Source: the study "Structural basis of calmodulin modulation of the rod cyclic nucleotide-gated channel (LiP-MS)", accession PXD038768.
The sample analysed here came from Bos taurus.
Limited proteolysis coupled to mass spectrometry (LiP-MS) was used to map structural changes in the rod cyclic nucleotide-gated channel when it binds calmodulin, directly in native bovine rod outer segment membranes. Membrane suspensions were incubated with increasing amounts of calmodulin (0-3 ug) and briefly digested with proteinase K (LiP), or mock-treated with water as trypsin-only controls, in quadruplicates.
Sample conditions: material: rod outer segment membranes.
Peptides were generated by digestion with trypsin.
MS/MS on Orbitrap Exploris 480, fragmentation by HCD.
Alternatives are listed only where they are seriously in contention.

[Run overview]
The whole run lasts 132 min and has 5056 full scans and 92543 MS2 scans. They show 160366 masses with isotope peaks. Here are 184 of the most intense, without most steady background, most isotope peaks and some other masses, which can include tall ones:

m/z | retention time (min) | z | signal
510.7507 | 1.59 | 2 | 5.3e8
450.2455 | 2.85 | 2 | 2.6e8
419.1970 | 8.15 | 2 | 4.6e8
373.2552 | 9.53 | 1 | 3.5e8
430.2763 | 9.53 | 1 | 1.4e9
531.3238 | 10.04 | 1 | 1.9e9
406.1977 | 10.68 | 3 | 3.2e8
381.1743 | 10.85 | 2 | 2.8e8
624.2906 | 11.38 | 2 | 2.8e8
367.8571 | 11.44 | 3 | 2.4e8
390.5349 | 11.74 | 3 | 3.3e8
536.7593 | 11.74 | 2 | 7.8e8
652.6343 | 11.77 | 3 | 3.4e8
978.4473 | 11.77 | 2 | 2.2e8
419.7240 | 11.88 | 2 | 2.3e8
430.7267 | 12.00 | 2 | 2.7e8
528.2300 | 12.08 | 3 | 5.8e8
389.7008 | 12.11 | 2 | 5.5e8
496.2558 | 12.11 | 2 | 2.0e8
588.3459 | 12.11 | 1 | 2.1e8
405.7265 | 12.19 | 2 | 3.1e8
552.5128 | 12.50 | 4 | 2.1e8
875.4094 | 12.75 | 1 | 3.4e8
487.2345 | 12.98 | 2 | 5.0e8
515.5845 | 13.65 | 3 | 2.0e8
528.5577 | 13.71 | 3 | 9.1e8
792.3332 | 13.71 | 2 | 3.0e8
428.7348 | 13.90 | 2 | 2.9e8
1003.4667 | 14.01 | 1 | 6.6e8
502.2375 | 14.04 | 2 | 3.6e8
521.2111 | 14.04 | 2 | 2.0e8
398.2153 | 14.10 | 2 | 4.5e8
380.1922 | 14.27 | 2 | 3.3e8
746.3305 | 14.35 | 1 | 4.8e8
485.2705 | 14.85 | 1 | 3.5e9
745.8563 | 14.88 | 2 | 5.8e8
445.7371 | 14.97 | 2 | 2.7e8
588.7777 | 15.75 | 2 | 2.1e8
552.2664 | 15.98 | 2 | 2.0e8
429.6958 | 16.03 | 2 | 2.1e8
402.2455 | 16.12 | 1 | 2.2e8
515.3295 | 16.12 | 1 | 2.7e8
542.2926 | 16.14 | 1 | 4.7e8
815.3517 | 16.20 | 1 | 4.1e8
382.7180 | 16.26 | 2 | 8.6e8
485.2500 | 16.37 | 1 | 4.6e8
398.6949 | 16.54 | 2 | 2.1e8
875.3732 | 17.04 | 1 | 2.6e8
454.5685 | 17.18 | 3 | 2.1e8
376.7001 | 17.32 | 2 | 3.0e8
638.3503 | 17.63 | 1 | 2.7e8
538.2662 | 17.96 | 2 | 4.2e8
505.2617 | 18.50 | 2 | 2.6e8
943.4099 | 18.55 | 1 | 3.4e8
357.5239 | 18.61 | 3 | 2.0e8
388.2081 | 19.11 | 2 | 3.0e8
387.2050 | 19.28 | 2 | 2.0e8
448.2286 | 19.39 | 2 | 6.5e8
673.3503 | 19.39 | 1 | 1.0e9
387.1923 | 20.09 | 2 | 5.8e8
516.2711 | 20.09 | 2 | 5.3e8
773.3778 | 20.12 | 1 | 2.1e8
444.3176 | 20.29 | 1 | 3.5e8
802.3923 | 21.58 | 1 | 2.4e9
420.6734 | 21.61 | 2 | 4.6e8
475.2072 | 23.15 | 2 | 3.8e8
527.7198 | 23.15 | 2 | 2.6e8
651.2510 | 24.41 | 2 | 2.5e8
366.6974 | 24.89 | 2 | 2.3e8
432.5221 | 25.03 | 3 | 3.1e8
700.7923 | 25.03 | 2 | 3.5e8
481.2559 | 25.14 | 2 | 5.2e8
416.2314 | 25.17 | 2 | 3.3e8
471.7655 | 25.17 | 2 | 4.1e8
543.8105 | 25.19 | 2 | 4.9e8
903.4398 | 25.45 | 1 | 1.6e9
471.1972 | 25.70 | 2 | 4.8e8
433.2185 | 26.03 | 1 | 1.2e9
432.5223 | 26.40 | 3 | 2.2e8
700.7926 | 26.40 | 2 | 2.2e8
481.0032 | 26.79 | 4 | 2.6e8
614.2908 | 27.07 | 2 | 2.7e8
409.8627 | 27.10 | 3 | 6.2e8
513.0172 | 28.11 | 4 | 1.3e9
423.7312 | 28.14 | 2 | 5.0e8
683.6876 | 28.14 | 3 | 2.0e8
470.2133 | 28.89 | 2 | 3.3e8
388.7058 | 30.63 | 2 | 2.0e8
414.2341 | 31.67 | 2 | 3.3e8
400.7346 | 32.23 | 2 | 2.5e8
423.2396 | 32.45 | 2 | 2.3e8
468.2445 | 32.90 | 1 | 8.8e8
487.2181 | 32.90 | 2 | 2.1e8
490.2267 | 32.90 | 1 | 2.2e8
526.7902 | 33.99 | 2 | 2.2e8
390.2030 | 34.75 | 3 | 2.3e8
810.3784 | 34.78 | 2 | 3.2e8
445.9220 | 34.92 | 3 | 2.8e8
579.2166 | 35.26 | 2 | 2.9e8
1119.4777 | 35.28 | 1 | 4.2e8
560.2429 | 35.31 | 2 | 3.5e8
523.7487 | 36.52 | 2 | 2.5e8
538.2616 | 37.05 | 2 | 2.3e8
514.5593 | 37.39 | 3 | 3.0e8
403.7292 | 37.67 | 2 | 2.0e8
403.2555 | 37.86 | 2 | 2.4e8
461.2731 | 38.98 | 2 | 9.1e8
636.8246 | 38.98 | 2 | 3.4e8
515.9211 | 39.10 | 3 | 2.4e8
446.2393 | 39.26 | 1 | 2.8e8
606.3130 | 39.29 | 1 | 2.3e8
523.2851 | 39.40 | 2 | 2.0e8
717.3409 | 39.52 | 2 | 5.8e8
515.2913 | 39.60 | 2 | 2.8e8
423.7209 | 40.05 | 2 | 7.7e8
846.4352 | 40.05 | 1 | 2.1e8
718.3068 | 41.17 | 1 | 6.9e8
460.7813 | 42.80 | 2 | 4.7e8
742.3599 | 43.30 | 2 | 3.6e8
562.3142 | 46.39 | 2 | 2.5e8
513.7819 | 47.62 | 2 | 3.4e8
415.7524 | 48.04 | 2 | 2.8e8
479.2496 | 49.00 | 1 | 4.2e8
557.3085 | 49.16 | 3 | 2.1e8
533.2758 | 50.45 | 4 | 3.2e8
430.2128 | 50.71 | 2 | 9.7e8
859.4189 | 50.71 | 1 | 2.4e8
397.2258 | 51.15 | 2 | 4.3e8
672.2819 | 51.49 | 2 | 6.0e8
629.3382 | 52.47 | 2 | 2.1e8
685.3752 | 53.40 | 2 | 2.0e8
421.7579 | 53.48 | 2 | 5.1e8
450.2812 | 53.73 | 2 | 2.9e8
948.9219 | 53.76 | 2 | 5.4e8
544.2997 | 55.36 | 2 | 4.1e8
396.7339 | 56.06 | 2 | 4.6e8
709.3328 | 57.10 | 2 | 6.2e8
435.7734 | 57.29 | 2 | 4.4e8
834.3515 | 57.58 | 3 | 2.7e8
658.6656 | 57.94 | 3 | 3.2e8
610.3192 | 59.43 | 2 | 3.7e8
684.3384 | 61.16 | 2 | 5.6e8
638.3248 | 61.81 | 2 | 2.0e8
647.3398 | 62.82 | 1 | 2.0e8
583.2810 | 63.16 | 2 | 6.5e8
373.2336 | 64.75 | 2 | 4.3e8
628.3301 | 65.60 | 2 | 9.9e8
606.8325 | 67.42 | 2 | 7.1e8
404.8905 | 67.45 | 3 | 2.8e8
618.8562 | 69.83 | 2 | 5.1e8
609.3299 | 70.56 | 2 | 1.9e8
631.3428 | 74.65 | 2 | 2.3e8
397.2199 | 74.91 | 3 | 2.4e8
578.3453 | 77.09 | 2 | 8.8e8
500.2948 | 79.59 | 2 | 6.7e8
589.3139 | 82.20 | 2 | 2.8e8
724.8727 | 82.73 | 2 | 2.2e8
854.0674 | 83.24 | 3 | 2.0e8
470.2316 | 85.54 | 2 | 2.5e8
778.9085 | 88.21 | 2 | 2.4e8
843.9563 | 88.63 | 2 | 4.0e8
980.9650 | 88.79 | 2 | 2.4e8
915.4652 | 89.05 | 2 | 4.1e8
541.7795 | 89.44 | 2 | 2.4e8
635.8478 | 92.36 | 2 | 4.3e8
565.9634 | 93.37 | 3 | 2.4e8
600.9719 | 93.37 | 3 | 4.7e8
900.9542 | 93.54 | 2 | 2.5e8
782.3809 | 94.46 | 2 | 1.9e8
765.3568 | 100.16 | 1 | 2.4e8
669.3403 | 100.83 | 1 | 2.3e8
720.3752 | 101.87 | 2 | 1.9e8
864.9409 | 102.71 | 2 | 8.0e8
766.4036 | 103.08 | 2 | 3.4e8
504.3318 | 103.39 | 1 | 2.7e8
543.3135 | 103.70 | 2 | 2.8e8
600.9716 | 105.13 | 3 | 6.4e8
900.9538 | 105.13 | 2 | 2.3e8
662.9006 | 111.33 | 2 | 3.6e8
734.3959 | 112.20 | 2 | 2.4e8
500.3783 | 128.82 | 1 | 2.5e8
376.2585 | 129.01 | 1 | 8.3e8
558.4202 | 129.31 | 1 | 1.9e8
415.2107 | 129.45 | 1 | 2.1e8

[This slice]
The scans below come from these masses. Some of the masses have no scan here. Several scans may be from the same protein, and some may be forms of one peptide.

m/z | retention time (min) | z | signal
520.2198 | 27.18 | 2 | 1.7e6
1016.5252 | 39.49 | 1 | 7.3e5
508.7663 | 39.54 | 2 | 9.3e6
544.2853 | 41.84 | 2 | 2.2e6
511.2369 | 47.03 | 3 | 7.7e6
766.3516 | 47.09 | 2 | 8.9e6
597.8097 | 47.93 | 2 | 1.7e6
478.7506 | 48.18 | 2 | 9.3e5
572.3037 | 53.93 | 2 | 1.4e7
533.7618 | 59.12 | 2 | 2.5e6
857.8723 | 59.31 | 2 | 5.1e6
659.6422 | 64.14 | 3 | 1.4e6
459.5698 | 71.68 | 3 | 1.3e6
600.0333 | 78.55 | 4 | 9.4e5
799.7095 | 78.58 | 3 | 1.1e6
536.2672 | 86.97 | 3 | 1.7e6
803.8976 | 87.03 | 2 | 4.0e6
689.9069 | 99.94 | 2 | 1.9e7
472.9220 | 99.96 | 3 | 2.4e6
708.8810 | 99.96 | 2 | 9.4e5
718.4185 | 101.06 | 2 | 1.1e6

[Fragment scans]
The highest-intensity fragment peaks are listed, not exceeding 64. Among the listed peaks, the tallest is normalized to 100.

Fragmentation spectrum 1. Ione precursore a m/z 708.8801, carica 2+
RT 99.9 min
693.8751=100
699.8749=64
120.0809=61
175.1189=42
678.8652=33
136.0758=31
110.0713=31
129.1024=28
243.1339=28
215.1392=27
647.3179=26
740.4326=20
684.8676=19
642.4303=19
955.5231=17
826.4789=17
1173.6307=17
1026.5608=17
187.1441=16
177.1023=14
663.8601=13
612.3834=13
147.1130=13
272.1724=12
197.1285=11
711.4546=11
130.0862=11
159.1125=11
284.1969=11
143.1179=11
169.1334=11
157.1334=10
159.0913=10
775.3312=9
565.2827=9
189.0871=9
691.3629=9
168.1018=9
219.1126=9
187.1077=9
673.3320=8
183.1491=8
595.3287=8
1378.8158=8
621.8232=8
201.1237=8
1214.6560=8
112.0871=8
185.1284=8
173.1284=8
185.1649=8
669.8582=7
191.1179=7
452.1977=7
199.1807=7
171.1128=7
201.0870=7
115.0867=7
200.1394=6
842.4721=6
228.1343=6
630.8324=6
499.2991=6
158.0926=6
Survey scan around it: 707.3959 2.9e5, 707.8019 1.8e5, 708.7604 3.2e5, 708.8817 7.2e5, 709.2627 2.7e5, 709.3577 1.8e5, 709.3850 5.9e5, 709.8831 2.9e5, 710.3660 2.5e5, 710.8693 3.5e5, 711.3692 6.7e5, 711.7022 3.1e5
Putative IDs: no reliable match

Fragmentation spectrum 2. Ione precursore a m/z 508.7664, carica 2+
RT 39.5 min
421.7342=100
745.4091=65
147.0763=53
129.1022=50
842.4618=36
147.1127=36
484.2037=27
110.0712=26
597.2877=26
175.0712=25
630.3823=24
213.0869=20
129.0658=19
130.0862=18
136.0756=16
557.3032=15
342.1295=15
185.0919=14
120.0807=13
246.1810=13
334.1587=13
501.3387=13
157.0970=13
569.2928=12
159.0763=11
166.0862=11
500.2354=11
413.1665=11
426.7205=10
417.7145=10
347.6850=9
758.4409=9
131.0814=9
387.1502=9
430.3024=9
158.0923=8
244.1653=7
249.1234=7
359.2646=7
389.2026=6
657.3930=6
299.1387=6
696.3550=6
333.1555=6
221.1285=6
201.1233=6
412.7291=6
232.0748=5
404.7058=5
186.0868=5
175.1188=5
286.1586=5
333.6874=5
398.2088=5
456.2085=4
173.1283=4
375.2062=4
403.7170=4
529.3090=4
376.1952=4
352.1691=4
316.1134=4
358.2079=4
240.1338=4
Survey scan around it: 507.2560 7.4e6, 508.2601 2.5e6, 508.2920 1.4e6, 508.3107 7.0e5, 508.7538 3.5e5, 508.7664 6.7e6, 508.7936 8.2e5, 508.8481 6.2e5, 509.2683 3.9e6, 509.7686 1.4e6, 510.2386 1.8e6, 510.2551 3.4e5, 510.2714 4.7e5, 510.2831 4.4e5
Putative IDs:
#1 SSPDEAALVK | secure, 99%
From: Phospholipid-transporting ATPase IB (ATP8A2, C7EXK4)
Peak labels: 129.1022 = y1-18; 130.0862 = y1-17; 147.0763 = a2; 147.1127 = y1; 157.0970 = int(SP-28); 175.0712 = b2; 185.0919 = int(SP); 213.0869 = int(PD); 246.1810 = y2; 316.1134 = int(DEA); 342.1295 = int(PDE); 359.2646 = y3; 387.1502 = b4; 412.7291 = y8-18(2+); 413.1665 = int(PDEA); 421.7342 = y8(2+); 430.3024 = y4; 484.2037 = int(PDEAA); 501.3387 = y5; 597.2877 = int(PDEAAL); 630.3823 = y6; 745.4091 = y7; 842.4618 = y8

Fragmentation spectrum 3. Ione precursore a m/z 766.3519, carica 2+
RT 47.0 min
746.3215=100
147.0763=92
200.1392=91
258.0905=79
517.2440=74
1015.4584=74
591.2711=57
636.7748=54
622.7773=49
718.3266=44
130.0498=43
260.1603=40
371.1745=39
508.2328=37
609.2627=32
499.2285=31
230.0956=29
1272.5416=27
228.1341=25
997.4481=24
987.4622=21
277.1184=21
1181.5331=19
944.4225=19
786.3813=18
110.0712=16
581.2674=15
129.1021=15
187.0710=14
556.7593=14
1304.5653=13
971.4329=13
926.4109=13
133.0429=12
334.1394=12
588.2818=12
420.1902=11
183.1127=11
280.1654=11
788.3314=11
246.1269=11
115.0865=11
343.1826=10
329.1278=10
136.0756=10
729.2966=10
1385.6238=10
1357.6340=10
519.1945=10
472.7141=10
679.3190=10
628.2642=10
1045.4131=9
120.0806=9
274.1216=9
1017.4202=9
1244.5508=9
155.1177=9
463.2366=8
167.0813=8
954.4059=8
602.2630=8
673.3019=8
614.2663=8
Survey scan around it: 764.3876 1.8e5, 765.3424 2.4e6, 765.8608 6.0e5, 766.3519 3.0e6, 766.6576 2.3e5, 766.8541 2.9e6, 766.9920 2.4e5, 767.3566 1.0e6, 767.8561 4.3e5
Putative IDs:
#1 NIEDHHPTAPC[Carbamidomethyl]IQ | secure, 99%
From: Phospholipid-transporting ATPase IB (ATP8A2, C7EXK4)
Peak labels: 110.0712 = imm(H); 130.0498 = y1-17; 133.0429 = imm(C(cam)); 147.0763 = y1; 200.1392 = a2; 228.1341 = b2; 230.0956 = int(PC[Carbamidomethyl]-28); 246.1269 = int(C[Carbamidomethyl]I-28); 258.0905 = int(PC[Carbamidomethyl]); 260.1603 = y2; 274.1216 = int(C[Carbamidomethyl]I); 329.1278 = int(APC[Carbamidomethyl]); 371.1745 = int(PC[Carbamidomethyl]I); 420.1902 = y3; 472.7141 = b8(2+); 499.2285 = b9-18(2+); 508.2328 = b9(2+); 517.2440 = y4; 519.1945 = int(EDHH); 556.7593 = b10(2+); 581.2674 = a5; 588.2818 = y5; 609.2627 = b5; 628.2642 = b11-17(2+); 636.7748 = b11(2+); 718.3266 = a6; 729.2966 = b6-17; 746.3215 = b6; 786.3813 = y7; 926.4109 = b8-18; 944.4225 = b8; 987.4622 = a9; 997.4481 = b9-18; 1015.4584 = b9; 1244.5508 = a11; 1272.5416 = b11; 1304.5653 = y11; 1357.6340 = a12; 1385.6238 = b12

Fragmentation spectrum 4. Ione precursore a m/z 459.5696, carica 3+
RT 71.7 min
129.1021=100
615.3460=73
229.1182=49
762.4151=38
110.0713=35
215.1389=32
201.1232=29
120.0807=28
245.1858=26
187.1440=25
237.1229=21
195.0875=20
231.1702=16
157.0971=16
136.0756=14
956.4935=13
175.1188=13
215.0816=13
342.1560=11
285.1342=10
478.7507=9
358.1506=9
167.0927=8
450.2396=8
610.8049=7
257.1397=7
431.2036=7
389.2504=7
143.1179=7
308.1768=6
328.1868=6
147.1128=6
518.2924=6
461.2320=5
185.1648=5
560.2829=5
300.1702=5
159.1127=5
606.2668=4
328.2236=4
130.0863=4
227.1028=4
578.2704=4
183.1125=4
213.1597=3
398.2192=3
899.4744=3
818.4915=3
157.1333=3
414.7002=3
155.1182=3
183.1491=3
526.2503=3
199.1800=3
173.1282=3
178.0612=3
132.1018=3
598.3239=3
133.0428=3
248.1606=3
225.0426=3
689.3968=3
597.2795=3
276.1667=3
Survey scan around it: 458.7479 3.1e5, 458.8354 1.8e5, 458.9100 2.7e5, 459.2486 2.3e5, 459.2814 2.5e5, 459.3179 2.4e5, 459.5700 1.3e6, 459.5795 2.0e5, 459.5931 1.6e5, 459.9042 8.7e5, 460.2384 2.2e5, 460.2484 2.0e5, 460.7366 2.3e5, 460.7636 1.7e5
Putative IDs:
#1 GVTYGHFPELTR | secure, 99%
From: Phospholipid-transporting ATPase IB (ATP8A2, C7EXK4)
Peak labels: 110.0713 = imm(H); 120.0807 = imm(F); 129.1021 = a2; 136.0756 = imm(Y); 157.0971 = b2; 167.0927 = int(GH-28); 173.1282 = int(VT-28); 175.1188 = y1; 183.1125 = int(VT-18); 187.1440 = int(LT-28); 195.0875 = int(GH); 201.1232 = int(VT); 215.1389 = int(LT); 227.1028 = int(PE); 257.1397 = int(HF-28); 276.1667 = y2; 285.1342 = int(HF); 308.1768 = y5(2+); 342.1560 = int(GHF); 358.1506 = int(YGH); 389.2504 = y3; 450.2396 = y7(2+); 478.7507 = y8(2+); 518.2924 = y4; 560.2829 = y9(2+); 597.2795 = b6-18; 598.3239 = y5-17; 610.8049 = y10(2+); 615.3460 = y5; 762.4151 = y6; 899.4744 = y7; 956.4935 = y8

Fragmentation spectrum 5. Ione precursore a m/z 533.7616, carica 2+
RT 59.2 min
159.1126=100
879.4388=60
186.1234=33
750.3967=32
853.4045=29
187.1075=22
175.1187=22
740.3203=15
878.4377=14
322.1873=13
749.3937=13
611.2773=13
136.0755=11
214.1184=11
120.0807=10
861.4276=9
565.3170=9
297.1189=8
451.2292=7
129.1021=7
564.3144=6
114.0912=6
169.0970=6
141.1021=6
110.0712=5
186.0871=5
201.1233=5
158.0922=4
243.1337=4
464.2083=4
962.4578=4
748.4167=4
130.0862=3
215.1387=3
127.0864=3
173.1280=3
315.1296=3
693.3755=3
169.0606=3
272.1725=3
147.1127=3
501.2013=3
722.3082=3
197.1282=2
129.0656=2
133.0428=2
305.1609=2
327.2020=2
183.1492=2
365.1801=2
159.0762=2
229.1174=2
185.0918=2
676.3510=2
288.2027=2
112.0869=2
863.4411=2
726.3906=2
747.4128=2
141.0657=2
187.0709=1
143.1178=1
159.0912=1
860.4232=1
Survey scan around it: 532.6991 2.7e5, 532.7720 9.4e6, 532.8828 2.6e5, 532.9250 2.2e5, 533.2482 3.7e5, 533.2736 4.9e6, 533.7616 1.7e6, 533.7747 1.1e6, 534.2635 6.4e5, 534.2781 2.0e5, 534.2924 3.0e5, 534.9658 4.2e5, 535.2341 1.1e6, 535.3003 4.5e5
Putative IDs:
#1 NVLEFSSDR | secure, 99%
From: Phospholipid-transporting ATPase IB (ATP8A2, C7EXK4)
Peak labels: 112.0869 = imm(R-17); 120.0807 = imm(F); 158.0922 = y1-17; 175.1187 = y1; 186.1234 = a2; 214.1184 = b2; 327.2020 = b3; 464.2083 = y4; 611.2773 = y5; 722.3082 = y6-18; 740.3203 = y6; 853.4045 = y7

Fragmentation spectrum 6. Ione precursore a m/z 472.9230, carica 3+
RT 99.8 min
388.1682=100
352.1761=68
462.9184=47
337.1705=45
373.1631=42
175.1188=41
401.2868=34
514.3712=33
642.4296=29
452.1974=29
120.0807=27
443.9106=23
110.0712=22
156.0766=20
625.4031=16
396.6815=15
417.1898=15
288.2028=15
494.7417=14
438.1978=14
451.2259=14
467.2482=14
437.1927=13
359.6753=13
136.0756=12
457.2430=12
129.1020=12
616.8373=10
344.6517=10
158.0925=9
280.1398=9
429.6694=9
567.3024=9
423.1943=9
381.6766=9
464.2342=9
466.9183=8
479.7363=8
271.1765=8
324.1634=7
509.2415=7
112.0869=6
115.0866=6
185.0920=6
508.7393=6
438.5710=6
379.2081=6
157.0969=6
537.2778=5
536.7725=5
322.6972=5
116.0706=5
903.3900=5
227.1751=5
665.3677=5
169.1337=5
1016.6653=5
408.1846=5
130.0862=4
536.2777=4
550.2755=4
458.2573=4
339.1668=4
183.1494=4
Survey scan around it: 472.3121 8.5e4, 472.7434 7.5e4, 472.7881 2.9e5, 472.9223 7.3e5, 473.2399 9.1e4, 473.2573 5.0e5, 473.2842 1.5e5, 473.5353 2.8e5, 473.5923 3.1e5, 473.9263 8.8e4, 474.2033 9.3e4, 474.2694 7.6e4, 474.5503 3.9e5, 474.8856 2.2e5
Putative IDs:
#1 SPVALGPDQILLR and a calcium ion in place of two protons (+37.947 Da), position not fixed by the fragments | probable, 90%
From: Phospholipid-transporting ATPase IB (ATP8A2, C7EXK4)
Peak labels: 112.0869 = imm(R-17); 157.0969 = a2; 158.0925 = y1-17; 175.1188 = y1; 185.0920 = b2; 271.1765 = y2-17; 288.2028 = y2; 401.2868 = y3; 443.9106 = y12(3+); 466.9183 = prec-18(3+); 467.2482 = prec-17(3+); 514.3712 = y4; 567.3024 = y10(2+); 616.8373 = y11(2+); 625.4031 = y5-17; 642.4296 = y5; 665.3677 = y12(2+); 903.3900 = b9

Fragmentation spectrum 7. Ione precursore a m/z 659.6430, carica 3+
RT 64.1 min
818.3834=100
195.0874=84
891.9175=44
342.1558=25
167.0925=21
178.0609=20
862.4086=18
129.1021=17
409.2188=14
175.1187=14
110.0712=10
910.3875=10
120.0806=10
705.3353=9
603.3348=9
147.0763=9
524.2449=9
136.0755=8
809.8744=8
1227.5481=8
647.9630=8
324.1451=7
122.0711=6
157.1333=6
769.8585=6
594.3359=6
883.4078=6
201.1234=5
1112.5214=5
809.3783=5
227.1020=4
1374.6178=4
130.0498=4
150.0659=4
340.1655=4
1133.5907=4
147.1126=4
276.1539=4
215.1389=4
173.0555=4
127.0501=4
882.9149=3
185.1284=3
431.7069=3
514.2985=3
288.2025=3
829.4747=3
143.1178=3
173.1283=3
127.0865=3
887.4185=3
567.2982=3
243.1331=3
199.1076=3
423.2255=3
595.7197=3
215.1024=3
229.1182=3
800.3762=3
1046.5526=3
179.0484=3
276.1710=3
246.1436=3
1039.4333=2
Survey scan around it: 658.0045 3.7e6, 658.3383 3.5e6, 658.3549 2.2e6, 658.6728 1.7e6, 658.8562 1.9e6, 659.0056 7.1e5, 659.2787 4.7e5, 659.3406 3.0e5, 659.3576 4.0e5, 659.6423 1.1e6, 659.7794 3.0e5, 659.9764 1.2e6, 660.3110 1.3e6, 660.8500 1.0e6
Putative IDs:
#1 GHFPELTREPSSDDFSR | secure, 99%
From: Phospholipid-transporting ATPase IB (ATP8A2, C7EXK4)
Peak labels: 110.0712 = imm(H); 120.0806 = imm(F); 167.0925 = a2; 175.1187 = y1; 195.0874 = b2; 199.1076 = int(PE-28); 215.1389 = int(LT); 227.1020 = int(PE); 243.1331 = int(EL); 324.1451 = b3-18; 342.1558 = b3; 409.2188 = y3; 524.2449 = y4; 705.3353 = y12(2+); 769.8585 = y13(2+); 809.3783 = y14-18(2+); 809.8744 = y14-17(2+); 818.3834 = y14(2+); 882.9149 = y15-18(2+); 883.4078 = y15-17(2+); 891.9175 = y15(2+); 910.3875 = y8; 1039.4333 = y9

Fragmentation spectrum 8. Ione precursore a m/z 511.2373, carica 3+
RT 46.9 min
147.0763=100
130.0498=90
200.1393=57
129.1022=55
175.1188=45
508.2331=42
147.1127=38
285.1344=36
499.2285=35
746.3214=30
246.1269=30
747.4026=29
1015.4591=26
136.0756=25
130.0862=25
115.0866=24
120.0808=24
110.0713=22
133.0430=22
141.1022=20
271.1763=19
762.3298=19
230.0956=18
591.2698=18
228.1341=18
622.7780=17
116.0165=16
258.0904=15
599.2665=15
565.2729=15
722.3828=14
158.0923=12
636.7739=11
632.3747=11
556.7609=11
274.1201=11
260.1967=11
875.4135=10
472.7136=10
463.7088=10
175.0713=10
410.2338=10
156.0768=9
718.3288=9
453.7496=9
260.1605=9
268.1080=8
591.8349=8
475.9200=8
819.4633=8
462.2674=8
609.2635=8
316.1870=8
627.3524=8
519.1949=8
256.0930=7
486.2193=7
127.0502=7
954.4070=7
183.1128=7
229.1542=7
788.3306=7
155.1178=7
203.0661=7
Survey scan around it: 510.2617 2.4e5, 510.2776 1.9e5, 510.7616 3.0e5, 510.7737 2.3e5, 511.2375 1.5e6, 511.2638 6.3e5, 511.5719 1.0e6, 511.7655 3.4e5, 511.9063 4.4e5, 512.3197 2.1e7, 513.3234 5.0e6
Same neutral mass as scan 3, at another charge and at about the same time. The peaks in common include scan 3's b6, b8(2+), b9, b9(2+), b10(2+), b11(2+), y1 and y2.
Putative IDs:
#1 NIEDHHPTAPC[Carbamidomethyl]IQ | secure, 99%
From: Phospholipid-transporting ATPase IB (ATP8A2, C7EXK4)
Peak labels: 110.0713 = imm(H); 130.0498 = y1-17; 133.0430 = imm(C(cam)); 147.0763 = y1; 200.1393 = a2; 228.1341 = b2; 260.1605 = y2; 463.7088 = b8-18(2+); 472.7136 = b8(2+); 499.2285 = b9-18(2+); 508.2331 = b9(2+); 519.1949 = int(EDHH); 556.7609 = b10(2+); 609.2635 = b5; 636.7739 = b11(2+); 718.3288 = a6; 746.3214 = b6; 1015.4591 = b9

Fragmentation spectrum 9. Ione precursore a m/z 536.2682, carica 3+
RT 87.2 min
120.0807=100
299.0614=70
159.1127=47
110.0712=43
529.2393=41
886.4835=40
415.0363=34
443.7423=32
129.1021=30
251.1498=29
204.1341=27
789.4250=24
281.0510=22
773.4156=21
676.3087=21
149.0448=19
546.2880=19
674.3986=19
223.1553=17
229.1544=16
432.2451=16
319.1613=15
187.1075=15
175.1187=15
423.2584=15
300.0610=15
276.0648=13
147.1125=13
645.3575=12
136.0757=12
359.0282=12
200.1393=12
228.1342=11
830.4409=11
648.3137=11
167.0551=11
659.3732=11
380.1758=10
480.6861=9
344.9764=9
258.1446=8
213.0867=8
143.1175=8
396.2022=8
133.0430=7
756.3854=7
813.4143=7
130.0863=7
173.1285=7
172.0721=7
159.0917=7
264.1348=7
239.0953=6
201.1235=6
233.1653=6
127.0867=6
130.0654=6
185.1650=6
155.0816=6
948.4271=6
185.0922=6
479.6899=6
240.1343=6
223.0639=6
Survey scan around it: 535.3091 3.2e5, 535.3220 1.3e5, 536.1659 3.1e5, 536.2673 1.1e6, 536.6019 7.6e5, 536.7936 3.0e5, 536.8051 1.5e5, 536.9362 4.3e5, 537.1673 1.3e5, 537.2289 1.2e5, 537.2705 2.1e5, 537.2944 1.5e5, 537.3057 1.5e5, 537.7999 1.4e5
Putative IDs:
#1 HLYDFTGNLNLDGK | secure, 99%
From: Phospholipid-transporting ATPase IB (ATP8A2, C7EXK4)
Peak labels: 110.0712 = imm(H); 120.0807 = imm(F); 129.1021 = y1-18; 130.0863 = y1-17; 136.0757 = imm(Y); 147.1125 = y1; 172.0721 = int(GN); 187.1075 = y2-17; 200.1393 = int(NL-28); 204.1341 = y2; 223.1553 = a2; 228.1342 = int(NL); 251.1498 = b2; 319.1613 = y3; 380.1758 = b6-18(2+); 396.2022 = b3-18; 432.2451 = y4; 529.2393 = b4; 546.2880 = y5; 648.3137 = a5; 659.3732 = y6; 676.3087 = b5; 756.3854 = y7-17; 773.4156 = y7; 813.4143 = y8-17; 830.4409 = y8; 948.4271 = b8

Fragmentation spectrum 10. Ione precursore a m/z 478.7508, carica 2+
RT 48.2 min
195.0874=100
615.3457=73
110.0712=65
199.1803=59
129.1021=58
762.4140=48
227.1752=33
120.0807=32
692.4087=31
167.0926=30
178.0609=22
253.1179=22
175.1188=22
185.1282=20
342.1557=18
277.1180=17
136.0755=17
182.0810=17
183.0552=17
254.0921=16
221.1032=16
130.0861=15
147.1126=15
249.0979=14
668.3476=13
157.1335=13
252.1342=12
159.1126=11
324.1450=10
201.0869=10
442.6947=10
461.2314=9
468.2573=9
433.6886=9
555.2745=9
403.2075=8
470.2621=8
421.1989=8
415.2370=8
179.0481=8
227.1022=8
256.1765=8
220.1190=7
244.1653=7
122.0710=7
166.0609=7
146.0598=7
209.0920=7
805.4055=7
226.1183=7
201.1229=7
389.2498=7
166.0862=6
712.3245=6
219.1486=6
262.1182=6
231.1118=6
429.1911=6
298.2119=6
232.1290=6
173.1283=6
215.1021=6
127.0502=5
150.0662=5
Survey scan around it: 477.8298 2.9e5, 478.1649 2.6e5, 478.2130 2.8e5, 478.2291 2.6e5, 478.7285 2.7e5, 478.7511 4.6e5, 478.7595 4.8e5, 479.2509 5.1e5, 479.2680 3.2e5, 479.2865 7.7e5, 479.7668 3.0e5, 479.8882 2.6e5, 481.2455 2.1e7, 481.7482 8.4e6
Compared with scan 4, the neutral mass is about 420.20 Da lighter. Shared peaks include scan 4's y1, y3, y5 and y6.
Putative IDs:
#1 GHFPELTR | probable, 90%
From: Phospholipid-transporting ATPase IB (ATP8A2, C7EXK4)
Peak labels: 110.0712 = imm(H); 120.0807 = imm(F); 167.0926 = a2; 175.1188 = y1; 195.0874 = b2; 324.1450 = b3-18; 342.1557 = b3; 389.2498 = y3; 421.1989 = b4-18; 615.3457 = y5; 762.4140 = y6

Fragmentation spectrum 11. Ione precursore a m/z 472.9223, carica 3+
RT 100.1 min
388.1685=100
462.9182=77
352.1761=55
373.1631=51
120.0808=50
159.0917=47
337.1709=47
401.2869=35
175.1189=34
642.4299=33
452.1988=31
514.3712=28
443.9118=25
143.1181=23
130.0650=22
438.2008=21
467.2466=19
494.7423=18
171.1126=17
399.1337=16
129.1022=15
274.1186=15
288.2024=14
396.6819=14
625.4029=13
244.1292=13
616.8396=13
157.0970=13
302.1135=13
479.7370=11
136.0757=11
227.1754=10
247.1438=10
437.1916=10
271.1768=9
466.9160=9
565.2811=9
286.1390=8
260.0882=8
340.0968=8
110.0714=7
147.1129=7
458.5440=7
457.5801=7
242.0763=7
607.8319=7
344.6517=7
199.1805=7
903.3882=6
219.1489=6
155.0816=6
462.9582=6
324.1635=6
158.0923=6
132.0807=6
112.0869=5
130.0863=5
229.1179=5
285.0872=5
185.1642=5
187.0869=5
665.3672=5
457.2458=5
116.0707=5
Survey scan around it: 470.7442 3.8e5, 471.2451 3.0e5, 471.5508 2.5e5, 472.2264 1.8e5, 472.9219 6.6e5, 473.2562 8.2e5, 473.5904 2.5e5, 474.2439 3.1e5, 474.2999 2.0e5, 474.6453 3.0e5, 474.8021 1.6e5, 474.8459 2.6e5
Same precursor as scan 6 and at about the same time. The peaks in common include scan 6's y1, y2, y3, y4, y5, y11(2+), y12(2+) and y12(3+).
Putative IDs:
#1 SPVALGPDQILLR with a calcium ion in place of two protons (+37.947 Da); the site is not settled | probable, 90%
From: Phospholipid-transporting ATPase IB (ATP8A2, C7EXK4)
Peak labels: 112.0869 = imm(R-17); 157.0970 = a2; 158.0923 = y1-17; 175.1189 = y1; 271.1768 = y2-17; 288.2024 = y2; 401.2869 = y3; 443.9118 = y12(3+); 466.9160 = prec-18(3+); 467.2466 = prec-17(3+); 514.3712 = y4; 607.8319 = y11-18(2+); 616.8396 = y11(2+); 625.4029 = y5-17; 642.4299 = y5; 665.3672 = y12(2+); 903.3882 = b9

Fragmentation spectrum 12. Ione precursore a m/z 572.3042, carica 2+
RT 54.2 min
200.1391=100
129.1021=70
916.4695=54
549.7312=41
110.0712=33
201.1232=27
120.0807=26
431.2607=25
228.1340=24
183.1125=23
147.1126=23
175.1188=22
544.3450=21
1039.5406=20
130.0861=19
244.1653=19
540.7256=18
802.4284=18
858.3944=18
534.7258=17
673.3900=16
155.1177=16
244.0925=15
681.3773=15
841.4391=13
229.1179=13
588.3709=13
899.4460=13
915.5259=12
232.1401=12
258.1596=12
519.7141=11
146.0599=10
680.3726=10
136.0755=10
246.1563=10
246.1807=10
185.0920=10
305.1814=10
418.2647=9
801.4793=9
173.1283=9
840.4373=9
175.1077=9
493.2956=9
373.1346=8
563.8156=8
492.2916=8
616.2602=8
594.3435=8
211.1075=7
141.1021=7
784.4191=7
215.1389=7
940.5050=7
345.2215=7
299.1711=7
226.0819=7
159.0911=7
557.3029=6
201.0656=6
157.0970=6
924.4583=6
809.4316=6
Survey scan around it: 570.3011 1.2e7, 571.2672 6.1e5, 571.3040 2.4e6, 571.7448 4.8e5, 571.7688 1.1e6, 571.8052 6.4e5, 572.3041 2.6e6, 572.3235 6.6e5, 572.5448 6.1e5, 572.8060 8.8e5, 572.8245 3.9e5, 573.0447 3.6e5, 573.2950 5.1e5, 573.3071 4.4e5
Putative IDs:
#1 NLNEELGQVK | secure, 99%
From: Phospholipid-transporting ATPase IB (ATP8A2, C7EXK4)
Peak labels: 129.1021 = y1-18; 130.0861 = y1-17; 147.1126 = y1; 200.1391 = a2; 211.1075 = b2-17; 228.1340 = b2; 246.1807 = y2; 299.1711 = int(LGQ); 373.1346 = int(NEE); 431.2607 = y4; 544.3450 = y5; 673.3900 = y6; 784.4191 = y7-18; 802.4284 = y7; 899.4460 = y8-17; 916.4695 = y8

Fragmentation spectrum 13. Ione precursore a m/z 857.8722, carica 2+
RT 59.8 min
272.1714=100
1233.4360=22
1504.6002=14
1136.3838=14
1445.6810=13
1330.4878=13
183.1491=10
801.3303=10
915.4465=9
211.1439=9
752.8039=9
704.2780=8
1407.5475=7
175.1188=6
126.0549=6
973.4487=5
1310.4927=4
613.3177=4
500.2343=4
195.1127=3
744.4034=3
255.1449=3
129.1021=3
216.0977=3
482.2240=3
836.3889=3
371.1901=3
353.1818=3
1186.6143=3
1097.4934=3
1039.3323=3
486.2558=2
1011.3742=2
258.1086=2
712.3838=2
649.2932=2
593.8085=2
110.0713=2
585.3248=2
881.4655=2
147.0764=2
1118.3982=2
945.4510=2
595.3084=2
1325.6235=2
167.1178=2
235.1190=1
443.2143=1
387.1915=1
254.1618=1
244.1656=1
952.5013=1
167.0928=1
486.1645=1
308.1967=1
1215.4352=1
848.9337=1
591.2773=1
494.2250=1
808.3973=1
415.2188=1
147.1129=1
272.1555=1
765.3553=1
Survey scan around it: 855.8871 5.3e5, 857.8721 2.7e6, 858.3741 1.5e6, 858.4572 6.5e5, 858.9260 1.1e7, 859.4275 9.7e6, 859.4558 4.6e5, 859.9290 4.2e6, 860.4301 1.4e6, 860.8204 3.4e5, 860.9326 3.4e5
Putative IDs:
#1 IPPPPSDSC[Carbamidomethyl]DFDDPR | secure, 99%
From: Phospholipid-transporting ATPase IB (ATP8A2, C7EXK4)
Peak labels: 167.1178 = int(PP-28); 175.1188 = y1; 183.1491 = a2; 195.1127 = int(PP); 211.1439 = b2; 254.1618 = y2-18; 255.1449 = y2-17; 272.1714 = y2; 308.1967 = b3; 494.2250 = int(PPPSD); 591.2773 = int(PPPPSD); 649.2932 = y5; 704.2780 = y12(2+); 752.8039 = y13(2+); 801.3303 = y14(2+); 1011.3742 = y8; 1310.4927 = y11; 1407.5475 = y12; 1504.6002 = y13

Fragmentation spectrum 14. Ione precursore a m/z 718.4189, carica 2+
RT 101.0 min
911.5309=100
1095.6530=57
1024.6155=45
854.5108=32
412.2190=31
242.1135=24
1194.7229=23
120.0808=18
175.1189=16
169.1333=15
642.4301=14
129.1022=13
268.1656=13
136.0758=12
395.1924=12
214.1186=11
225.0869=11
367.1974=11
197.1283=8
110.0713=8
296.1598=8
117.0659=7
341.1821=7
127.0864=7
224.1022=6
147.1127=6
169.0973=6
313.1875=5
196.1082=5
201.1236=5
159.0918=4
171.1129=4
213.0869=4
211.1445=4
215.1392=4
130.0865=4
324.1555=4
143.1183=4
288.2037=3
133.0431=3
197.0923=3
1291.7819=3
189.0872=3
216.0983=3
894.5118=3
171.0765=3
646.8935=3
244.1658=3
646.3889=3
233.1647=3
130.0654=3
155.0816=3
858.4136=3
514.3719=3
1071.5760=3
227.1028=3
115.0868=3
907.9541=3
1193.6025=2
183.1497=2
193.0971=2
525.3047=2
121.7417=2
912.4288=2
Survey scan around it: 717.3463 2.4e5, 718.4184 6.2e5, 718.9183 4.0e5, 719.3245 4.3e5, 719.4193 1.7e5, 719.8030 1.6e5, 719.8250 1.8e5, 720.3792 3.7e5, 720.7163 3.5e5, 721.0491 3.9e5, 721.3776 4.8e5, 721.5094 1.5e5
Relative to scan 6, this peptide measures about 19.08 Da heavier. Recurring here: scan 6's y1, y2, y4 and y5.
Putative IDs:
#1 [Carbamidomethyl]-SPVALGPDQILLR | favoured, 80%
#2 another sequence or form | outside chance, 20%
From: Phospholipid-transporting ATPase IB (ATP8A2, C7EXK4), if the peptide is right
Peak labels: 117.0659 = a1; 127.0864 = int(GP-28); 143.1183 = int(VA-28); 155.0816 = int(GP); 169.1333 = int(PV-28); 171.1129 = int(VA); 175.1189 = y1; 197.1283 = int(PV); 213.0869 = int(PD); 214.1186 = a2; 224.1022 = b2-18; 242.1135 = b2; 268.1656 = int(PVA); 288.2037 = y2; 313.1875 = a3; 341.1821 = b3; 412.2190 = b4; 514.3719 = y4; 525.3047 = b5; 642.4301 = y5; 646.3889 = y12(2+); 646.8935 = y12(2+) 13C; 854.5108 = y7; 894.5118 = y8-17; 911.5309 = y8; 1024.6155 = y9; 1095.6530 = y10; 1194.7229 = y11; 1291.7819 = y12

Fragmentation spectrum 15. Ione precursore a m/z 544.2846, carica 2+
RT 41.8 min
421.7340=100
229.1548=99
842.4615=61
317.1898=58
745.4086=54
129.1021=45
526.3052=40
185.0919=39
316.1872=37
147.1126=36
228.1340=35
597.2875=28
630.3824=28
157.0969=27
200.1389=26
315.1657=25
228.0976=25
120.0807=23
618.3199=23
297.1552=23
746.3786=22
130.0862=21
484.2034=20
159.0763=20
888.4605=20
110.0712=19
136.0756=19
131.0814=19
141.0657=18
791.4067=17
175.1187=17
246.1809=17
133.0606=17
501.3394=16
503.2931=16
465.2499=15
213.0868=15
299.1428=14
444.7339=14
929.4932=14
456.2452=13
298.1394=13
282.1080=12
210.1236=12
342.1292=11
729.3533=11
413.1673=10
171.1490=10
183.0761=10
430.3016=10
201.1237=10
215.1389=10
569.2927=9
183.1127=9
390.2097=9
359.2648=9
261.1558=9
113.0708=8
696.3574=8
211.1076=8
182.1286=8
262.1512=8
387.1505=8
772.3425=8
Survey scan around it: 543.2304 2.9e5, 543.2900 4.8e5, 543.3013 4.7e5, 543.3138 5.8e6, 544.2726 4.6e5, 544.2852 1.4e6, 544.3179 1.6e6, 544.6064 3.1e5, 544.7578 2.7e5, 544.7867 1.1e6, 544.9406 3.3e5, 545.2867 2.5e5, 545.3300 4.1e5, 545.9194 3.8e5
Relative to scan 2, this peptide measures about 71.04 Da heavier. Recurring here: scan 2's y2, y3, y4, y5, y6, y7, y8 and y8(2+).
Putative IDs:
#1 ASSPDEAALVK | secure, 99%
From: Phospholipid-transporting ATPase IB (ATP8A2, C7EXK4)
Peak labels: 129.1021 = y1-18; 130.0862 = y1-17; 131.0814 = a2; 141.0657 = b2-18; 147.1126 = y1; 157.0969 = int(SP-28); 159.0763 = b2; 185.0919 = int(SP); 213.0868 = int(PD); 228.0976 = b3-18; 229.1548 = y2-17; 246.1809 = y2; 342.1292 = int(PDE); 359.2648 = y3; 387.1505 = int(SSPD); 413.1673 = int(PDEA); 421.7340 = y8(2+); 430.3016 = y4; 456.2452 = y9-18(2+); 465.2499 = y9(2+); 484.2034 = int(PDEAA); 501.3394 = y5; 597.2875 = int(PDEAAL); 630.3824 = y6; 745.4086 = y7; 842.4615 = y8; 929.4932 = y9

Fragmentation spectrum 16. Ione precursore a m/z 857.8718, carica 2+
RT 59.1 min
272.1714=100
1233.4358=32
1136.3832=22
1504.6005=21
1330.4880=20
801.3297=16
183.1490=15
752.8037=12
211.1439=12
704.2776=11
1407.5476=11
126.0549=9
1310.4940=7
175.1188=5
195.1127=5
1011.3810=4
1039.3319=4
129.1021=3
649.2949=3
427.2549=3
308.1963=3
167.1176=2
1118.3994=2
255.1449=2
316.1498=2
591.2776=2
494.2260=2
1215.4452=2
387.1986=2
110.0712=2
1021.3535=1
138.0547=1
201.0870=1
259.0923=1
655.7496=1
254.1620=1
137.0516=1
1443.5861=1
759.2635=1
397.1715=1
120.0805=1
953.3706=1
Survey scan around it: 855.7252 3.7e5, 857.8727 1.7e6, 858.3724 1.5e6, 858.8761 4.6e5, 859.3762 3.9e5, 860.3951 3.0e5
Same precursor as scan 13. Shared peaks include that scan's y5, y8, y11, y12, y12(2+), y13, y13(2+) and y14(2+).
Putative IDs:
#1 IPPPPSDSC[Carbamidomethyl]DFDDPR | secure, 99%
From: Phospholipid-transporting ATPase IB (ATP8A2, C7EXK4)
Peak labels: 120.0805 = imm(F); 167.1176 = int(PP-28); 175.1188 = y1; 183.1490 = a2; 195.1127 = int(PP); 211.1439 = b2; 254.1620 = y2-18; 255.1449 = y2-17; 272.1714 = y2; 308.1963 = b3; 387.1986 = y3; 397.1715 = int(PPSD); 494.2260 = int(PPPSD); 591.2776 = int(PPPPSD); 649.2949 = y5; 655.7496 = y11(2+); 704.2776 = y12(2+); 752.8037 = y13(2+); 801.3297 = y14(2+); 1011.3810 = y8; 1310.4940 = y11; 1407.5476 = y12; 1504.6005 = y13

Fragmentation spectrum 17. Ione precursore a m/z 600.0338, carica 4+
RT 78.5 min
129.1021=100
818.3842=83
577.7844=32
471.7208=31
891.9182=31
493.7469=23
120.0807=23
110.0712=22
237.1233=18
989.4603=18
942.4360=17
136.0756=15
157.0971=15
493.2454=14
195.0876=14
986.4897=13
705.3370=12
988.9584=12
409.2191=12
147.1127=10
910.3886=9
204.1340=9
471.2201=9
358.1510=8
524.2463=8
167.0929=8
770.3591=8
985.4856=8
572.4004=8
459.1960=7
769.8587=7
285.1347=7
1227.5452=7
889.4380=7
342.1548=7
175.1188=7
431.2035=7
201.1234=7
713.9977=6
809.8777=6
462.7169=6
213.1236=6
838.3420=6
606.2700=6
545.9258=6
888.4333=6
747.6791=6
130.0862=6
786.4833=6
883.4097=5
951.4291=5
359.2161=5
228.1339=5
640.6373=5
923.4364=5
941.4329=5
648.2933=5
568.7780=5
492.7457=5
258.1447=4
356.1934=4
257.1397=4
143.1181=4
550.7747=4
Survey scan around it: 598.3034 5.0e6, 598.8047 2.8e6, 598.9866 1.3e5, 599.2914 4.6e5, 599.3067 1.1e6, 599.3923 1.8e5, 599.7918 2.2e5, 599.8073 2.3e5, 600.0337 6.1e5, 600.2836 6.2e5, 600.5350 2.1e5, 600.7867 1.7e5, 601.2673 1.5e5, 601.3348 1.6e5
Relative to scan 7, this peptide measures about 420.20 Da heavier. Recurring here: scan 7's y1, y3, y4, y8, y12(2+), y13(2+), y14(2+) and y15(2+).
Putative IDs:
#1 GVTYGHFPELTREPSSDDFSR | secure, 99%
From: Phospholipid-transporting ATPase IB (ATP8A2, C7EXK4)
Peak labels: 110.0712 = imm(H); 120.0807 = imm(F); 129.1021 = a2; 136.0756 = imm(Y); 157.0971 = b2; 167.0929 = int(GH-28); 175.1188 = y1; 195.0876 = int(GH); 201.1234 = int(VT); 257.1397 = int(HF-28); 258.1447 = b3; 285.1347 = int(HF); 342.1548 = int(GHF); 358.1510 = int(YGH); 409.2191 = y3; 459.1960 = int(TYGH); 524.2463 = y4; 545.9258 = y14(3+); 640.6373 = y16(3+); 705.3370 = y12(2+); 713.9977 = y18(3+); 747.6791 = y19(3+); 769.8587 = y13(2+); 770.3591 = y13(2+) 13C; 809.8777 = y14-17(2+); 818.3842 = y14(2+); 883.4097 = y15-17(2+); 891.9182 = y15(2+); 910.3886 = y8; 988.9584 = y17(2+); 989.4603 = y17(2+) 13C

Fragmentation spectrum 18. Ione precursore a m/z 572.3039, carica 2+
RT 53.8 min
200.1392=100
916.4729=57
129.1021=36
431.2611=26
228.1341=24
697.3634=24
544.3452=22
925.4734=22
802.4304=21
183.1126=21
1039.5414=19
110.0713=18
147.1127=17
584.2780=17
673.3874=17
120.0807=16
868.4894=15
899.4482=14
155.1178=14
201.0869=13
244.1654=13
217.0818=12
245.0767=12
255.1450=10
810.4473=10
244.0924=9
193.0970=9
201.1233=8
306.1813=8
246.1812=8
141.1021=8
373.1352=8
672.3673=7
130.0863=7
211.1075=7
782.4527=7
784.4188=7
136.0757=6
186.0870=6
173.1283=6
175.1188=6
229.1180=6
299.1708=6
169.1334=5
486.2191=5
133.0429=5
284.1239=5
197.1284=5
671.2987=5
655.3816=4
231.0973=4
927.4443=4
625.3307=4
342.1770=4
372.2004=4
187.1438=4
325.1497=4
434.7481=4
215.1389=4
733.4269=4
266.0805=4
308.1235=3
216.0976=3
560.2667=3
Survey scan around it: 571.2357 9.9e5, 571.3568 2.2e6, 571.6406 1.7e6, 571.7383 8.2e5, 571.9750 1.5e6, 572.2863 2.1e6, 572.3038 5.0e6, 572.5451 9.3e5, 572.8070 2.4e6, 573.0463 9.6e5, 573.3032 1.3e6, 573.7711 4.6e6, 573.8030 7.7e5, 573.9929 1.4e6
The same precursor as scan 12 and at about the same time. Recurring here: scan 12's b2, y1, y2, y4, y5, y6, y7 and y8.
Putative IDs:
#1 NLNEELGQVK | secure, 99%
From: Phospholipid-transporting ATPase IB (ATP8A2, C7EXK4)
Peak labels: 129.1021 = y1-18; 130.0863 = y1-17; 147.1127 = y1; 186.0870 = int(GQ); 200.1392 = a2; 211.1075 = b2-17; 216.0976 = int(NE-28); 228.1341 = b2; 244.0924 = int(NE); 246.1812 = y2; 299.1708 = int(LGQ); 325.1497 = b3-17; 342.1770 = b3; 373.1352 = int(NEE); 431.2611 = y4; 486.2191 = int(LNEE); 544.3452 = y5; 655.3816 = y6-18; 673.3874 = y6; 784.4188 = y7-18; 802.4304 = y7; 899.4482 = y8-17; 916.4729 = y8

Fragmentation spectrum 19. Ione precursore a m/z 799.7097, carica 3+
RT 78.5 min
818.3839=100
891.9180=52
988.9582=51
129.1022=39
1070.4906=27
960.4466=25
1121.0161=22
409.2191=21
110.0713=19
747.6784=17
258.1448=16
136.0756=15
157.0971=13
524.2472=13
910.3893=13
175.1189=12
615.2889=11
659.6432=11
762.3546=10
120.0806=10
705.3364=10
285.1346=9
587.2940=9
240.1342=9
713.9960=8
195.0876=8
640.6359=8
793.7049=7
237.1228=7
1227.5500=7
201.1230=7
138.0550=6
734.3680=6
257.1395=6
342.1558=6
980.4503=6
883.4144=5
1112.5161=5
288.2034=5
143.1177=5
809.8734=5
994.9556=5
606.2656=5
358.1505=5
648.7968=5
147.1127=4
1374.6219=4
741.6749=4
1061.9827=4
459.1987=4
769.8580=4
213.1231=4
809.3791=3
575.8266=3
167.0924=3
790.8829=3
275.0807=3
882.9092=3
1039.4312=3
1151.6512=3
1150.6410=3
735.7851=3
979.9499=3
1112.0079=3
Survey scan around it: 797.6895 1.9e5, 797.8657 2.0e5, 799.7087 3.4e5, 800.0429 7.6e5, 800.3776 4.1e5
The same neutral mass as scan 17, at another charge and at about the same time. Recurring here: scan 17's y8, y12(2+), y13(2+), y14(2+), y15(2+), y17(2+), y18(3+) and y19(3+).
Putative IDs:
#1 GVTYGHFPELTREPSSDDFSR | secure, 99%
From: Phospholipid-transporting ATPase IB (ATP8A2, C7EXK4)
Peak labels: 110.0713 = imm(H); 120.0806 = imm(F); 129.1022 = a2; 136.0756 = imm(Y); 157.0971 = b2; 167.0924 = int(GH-28); 175.1189 = y1; 195.0876 = int(GH); 201.1230 = int(VT); 240.1342 = b3-18; 257.1395 = int(HF-28); 258.1448 = b3; 285.1346 = int(HF); 342.1558 = int(GHF); 358.1505 = int(YGH); 409.2191 = y3; 459.1987 = int(TYGH); 524.2472 = y4; 587.2940 = a6; 615.2889 = b6; 648.7968 = y11(2+); 705.3364 = y12(2+); 713.9960 = y18(3+); 747.6784 = y19(3+); 762.3546 = b7; 769.8580 = y13(2+); 793.7049 = prec-18(3+); 809.3791 = y14-18(2+); 809.8734 = y14-17(2+); 818.3839 = y14(2+); 882.9092 = y15-18(2+); 883.4144 = y15-18(2+) 13C; 891.9180 = y15(2+); 910.3893 = y8; 960.4466 = y16(2+); 979.9499 = y17-18(2+); 980.4503 = y17-17(2+); 988.9582 = y17(2+); 994.9556 = b18(2+); 1039.4312 = y9; 1061.9827 = y18-17(2+); 1070.4906 = y18(2+); 1112.0079 = b20(2+); 1112.5161 = b20(2+) 13C; 1121.0161 = y19(2+)

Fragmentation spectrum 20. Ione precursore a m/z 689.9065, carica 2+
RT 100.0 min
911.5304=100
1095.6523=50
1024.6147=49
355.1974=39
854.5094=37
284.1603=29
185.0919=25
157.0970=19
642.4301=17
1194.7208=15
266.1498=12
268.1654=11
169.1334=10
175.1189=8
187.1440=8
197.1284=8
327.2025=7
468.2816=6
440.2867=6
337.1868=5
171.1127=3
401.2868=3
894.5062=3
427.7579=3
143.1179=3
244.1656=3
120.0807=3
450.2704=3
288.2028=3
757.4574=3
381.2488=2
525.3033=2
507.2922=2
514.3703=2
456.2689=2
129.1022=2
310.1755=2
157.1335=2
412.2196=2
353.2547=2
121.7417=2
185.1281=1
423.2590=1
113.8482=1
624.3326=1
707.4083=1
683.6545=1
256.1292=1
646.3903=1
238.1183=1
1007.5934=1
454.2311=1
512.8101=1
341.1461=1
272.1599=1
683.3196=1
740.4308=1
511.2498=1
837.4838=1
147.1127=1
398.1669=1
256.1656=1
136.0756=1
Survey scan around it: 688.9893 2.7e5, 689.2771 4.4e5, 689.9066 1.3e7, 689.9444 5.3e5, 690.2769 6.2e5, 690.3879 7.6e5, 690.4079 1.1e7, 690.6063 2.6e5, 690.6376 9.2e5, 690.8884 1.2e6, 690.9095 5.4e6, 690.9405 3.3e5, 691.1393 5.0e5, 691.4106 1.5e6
Relative to scan 11, the neutral mass is about 37.95 Da lighter. The peaks in common include that scan's y1, y2, y3, y4 and y5. Shifted by that mass, divided by the ion's charge: that scan's y12(2+) to 646.3903.
Putative IDs:
#1 SPVALGPDQILLR | secure, 99%
From: Phospholipid-transporting ATPase IB (ATP8A2, C7EXK4)
Peak labels: 143.1179 = int(VA-28); 157.0970 = a2; 157.1335 = int(AL-28); 169.1334 = int(PV-28); 171.1127 = int(VA); 175.1189 = y1; 185.0919 = b2; 185.1281 = int(AL); 197.1284 = int(PV); 256.1656 = a3; 266.1498 = b3-18; 268.1654 = int(PVA); 284.1603 = b3; 288.2028 = y2; 327.2025 = a4; 337.1868 = b4-18; 341.1461 = int(PDQ); 355.1974 = b4; 381.2488 = int(PVAL); 398.1669 = int(GPDQ); 401.2868 = y3; 427.7579 = y7(2+); 440.2867 = a5; 450.2704 = b5-18; 454.2311 = int(PDQI); 456.2689 = y8(2+); 468.2816 = b5; 507.2922 = b6-18; 512.8101 = y9(2+); 514.3703 = y4; 525.3033 = b6; 642.4301 = y5; 646.3903 = y12(2+); 740.4308 = y6-17; 757.4574 = y6; 837.4838 = y7-17; 854.5094 = y7; 894.5062 = y8-17; 911.5304 = y8; 1007.5934 = y9-17; 1024.6147 = y9; 1095.6523 = y10; 1194.7208 = y11

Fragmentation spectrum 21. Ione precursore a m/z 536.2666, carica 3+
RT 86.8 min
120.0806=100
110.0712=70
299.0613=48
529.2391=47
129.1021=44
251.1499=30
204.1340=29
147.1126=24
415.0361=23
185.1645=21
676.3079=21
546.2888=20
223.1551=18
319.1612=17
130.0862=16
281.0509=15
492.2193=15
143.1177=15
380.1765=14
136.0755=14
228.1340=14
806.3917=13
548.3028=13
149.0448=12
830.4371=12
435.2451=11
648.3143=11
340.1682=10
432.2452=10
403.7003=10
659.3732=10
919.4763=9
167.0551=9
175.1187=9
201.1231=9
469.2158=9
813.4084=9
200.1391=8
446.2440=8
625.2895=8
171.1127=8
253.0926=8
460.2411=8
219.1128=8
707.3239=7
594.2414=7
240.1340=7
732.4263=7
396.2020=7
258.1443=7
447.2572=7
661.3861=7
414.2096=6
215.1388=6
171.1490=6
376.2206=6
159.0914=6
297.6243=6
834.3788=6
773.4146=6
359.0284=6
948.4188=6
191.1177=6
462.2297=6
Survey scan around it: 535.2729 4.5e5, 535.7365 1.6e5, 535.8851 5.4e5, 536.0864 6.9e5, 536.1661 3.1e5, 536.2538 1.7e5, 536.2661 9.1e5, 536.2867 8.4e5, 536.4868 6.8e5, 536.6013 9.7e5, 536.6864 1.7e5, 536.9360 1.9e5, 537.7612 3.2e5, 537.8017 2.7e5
Same precursor as scan 9 and at about the same time. The peaks in common include that scan's y1, y2, y3, y4, y5, y6, y7 and y8.
Putative IDs:
#1 HLYDFTGNLNLDGK | secure, 99%
From: Phospholipid-transporting ATPase IB (ATP8A2, C7EXK4)
Peak labels: 110.0712 = imm(H); 120.0806 = imm(F); 129.1021 = y1-18; 130.0862 = y1-17; 136.0755 = imm(Y); 147.1126 = y1; 200.1391 = int(NL-28); 204.1340 = y2; 223.1551 = a2; 228.1340 = int(NL); 251.1499 = b2; 319.1612 = y3; 380.1765 = b6-18(2+); 396.2020 = b3-18; 414.2096 = b3; 432.2452 = y4; 529.2391 = b4; 546.2888 = y5; 648.3143 = a5; 659.3732 = y6; 676.3079 = b5; 773.4146 = y7; 813.4084 = y8-17; 830.4371 = y8; 834.3788 = b7; 948.4188 = b8

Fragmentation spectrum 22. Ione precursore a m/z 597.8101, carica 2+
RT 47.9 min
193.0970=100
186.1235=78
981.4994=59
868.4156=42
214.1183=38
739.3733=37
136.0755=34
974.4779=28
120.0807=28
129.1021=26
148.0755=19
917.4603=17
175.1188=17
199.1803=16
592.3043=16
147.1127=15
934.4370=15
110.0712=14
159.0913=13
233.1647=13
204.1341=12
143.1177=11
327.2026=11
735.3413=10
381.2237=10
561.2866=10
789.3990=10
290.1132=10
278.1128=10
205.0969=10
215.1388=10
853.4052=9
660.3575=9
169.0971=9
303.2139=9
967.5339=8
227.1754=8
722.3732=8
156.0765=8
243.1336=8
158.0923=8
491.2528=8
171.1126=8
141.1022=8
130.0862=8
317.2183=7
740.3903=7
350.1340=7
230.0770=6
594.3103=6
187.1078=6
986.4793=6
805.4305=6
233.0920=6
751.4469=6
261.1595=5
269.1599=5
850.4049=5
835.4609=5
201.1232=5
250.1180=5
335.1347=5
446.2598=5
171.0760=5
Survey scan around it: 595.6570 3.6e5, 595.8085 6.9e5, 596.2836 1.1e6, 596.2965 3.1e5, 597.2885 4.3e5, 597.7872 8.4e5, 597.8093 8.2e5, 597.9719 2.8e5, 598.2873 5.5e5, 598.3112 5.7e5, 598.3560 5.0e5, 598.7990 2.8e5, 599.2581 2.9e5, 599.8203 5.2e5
Compared with scan 5, this peptide measures about 128.10 Da heavier. Shared peaks include that scan's b2 and b3. Shifted by that mass: scan 5's y1 to 303.2139 (y2 here), y4 to 592.3043 (y5 here), y5 to 739.3733 (y6 here), y6 to 868.4156 (y7 here), y7 to 981.4994 (y8 here).
Putative IDs:
#1 NVLEFSSDRK | secure, 99%
From: Phospholipid-transporting ATPase IB (ATP8A2, C7EXK4)
Peak labels: 120.0807 = imm(F); 129.1021 = y1-18; 130.0862 = y1-17; 147.1127 = y1; 186.1235 = a2; 214.1183 = b2; 303.2139 = y2; 327.2026 = b3; 491.2528 = y8(2+); 592.3043 = y5; 739.3733 = y6; 850.4049 = y7-18; 868.4156 = y7; 981.4994 = y8

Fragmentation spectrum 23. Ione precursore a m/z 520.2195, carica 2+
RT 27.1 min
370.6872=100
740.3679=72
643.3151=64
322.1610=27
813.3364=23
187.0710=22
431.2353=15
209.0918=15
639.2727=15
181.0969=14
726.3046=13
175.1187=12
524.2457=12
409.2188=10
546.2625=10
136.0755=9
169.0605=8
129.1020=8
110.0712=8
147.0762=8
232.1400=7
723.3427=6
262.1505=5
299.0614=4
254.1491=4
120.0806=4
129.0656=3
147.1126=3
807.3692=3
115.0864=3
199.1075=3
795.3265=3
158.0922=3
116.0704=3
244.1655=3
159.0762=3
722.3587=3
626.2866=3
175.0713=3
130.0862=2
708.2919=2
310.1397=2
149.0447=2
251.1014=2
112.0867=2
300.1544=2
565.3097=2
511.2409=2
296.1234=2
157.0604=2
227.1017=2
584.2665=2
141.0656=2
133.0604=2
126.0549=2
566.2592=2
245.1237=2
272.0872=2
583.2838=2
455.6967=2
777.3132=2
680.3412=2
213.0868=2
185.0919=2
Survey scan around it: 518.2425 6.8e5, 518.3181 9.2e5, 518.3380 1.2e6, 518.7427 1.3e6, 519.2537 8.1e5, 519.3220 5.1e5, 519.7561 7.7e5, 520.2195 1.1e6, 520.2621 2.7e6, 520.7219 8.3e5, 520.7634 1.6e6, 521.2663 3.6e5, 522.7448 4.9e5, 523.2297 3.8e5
Compared with scan 7, this peptide measures about 937.48 Da lighter. Recurring here: that scan's y1, y3 and y4.
Putative IDs:
#1 EPSSDDFSR | secure, 99%
From: Phospholipid-transporting ATPase IB (ATP8A2, C7EXK4)
Peak labels: 112.0867 = imm(R-17); 120.0806 = imm(F); 158.0922 = y1-17; 175.1187 = y1; 199.1075 = a2; 209.0918 = b2-18; 227.1017 = b2; 245.1237 = y2-17; 262.1505 = y2; 296.1234 = b3-18; 409.2188 = y3; 455.6967 = y8(2+); 524.2457 = y4; 639.2727 = y5; 708.2919 = y6-18; 726.3046 = y6; 795.3265 = y7-18; 813.3364 = y7
Likely co-fragmented peptide: EGIPPDQQR (2+, m/z 520.26): 187.0710 = b2; 300.1544 = b3; 431.2353 = y3; 546.2625 = y4; 643.3151 = y5; 740.3679 = y6

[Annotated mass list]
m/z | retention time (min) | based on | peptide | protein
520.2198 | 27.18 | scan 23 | EPSSDDFSR | ATP8A2
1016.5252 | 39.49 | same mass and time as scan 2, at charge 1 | SSPDEAALVK | ATP8A2
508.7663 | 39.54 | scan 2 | SSPDEAALVK | ATP8A2
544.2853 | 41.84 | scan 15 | ASSPDEAALVK | ATP8A2
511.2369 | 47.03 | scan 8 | NIEDHHPTAPC[Carbamidomethyl]IQ | ATP8A2
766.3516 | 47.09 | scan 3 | NIEDHHPTAPC[Carbamidomethyl]IQ | ATP8A2
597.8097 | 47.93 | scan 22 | NVLEFSSDRK | ATP8A2
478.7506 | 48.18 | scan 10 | GHFPELTR | ATP8A2
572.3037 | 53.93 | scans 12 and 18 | NLNEELGQVK | ATP8A2
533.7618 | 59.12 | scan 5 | NVLEFSSDR | ATP8A2
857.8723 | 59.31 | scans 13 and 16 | IPPPPSDSC[Carbamidomethyl]DFDDPR | ATP8A2
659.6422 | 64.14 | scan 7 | GHFPELTREPSSDDFSR | ATP8A2
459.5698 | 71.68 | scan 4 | GVTYGHFPELTR | ATP8A2
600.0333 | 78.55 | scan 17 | GVTYGHFPELTREPSSDDFSR | ATP8A2
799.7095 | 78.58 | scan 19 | GVTYGHFPELTREPSSDDFSR | ATP8A2
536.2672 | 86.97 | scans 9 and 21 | HLYDFTGNLNLDGK | ATP8A2
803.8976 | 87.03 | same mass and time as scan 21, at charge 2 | HLYDFTGNLNLDGK | ATP8A2
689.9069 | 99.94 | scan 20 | SPVALGPDQILLR | ATP8A2
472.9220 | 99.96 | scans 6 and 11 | SPVALGPDQILLR plus a calcium ion in place of two protons (+37.947 Da), site not determined | ATP8A2
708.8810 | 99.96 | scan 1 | unknown | -
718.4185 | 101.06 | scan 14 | [Carbamidomethyl]-SPVALGPDQILLR (uncertain) | ATP8A2, if the peptide is right

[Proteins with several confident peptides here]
- Scans 2, 3, 4, 5, 6, 7, 8, 9, 10, 11, 12, 13, 15, 16, 17, 18, 19, 20, 21, 22 and 23: 14 peptides of Phospholipid-transporting ATPase IB (ATP8A2, C7EXK4). These scans cover residues 206-232, 374-383, 407-442, 446-458, 483-493 and 525-534 of its 1148 residues. Scan 14 may belong here too.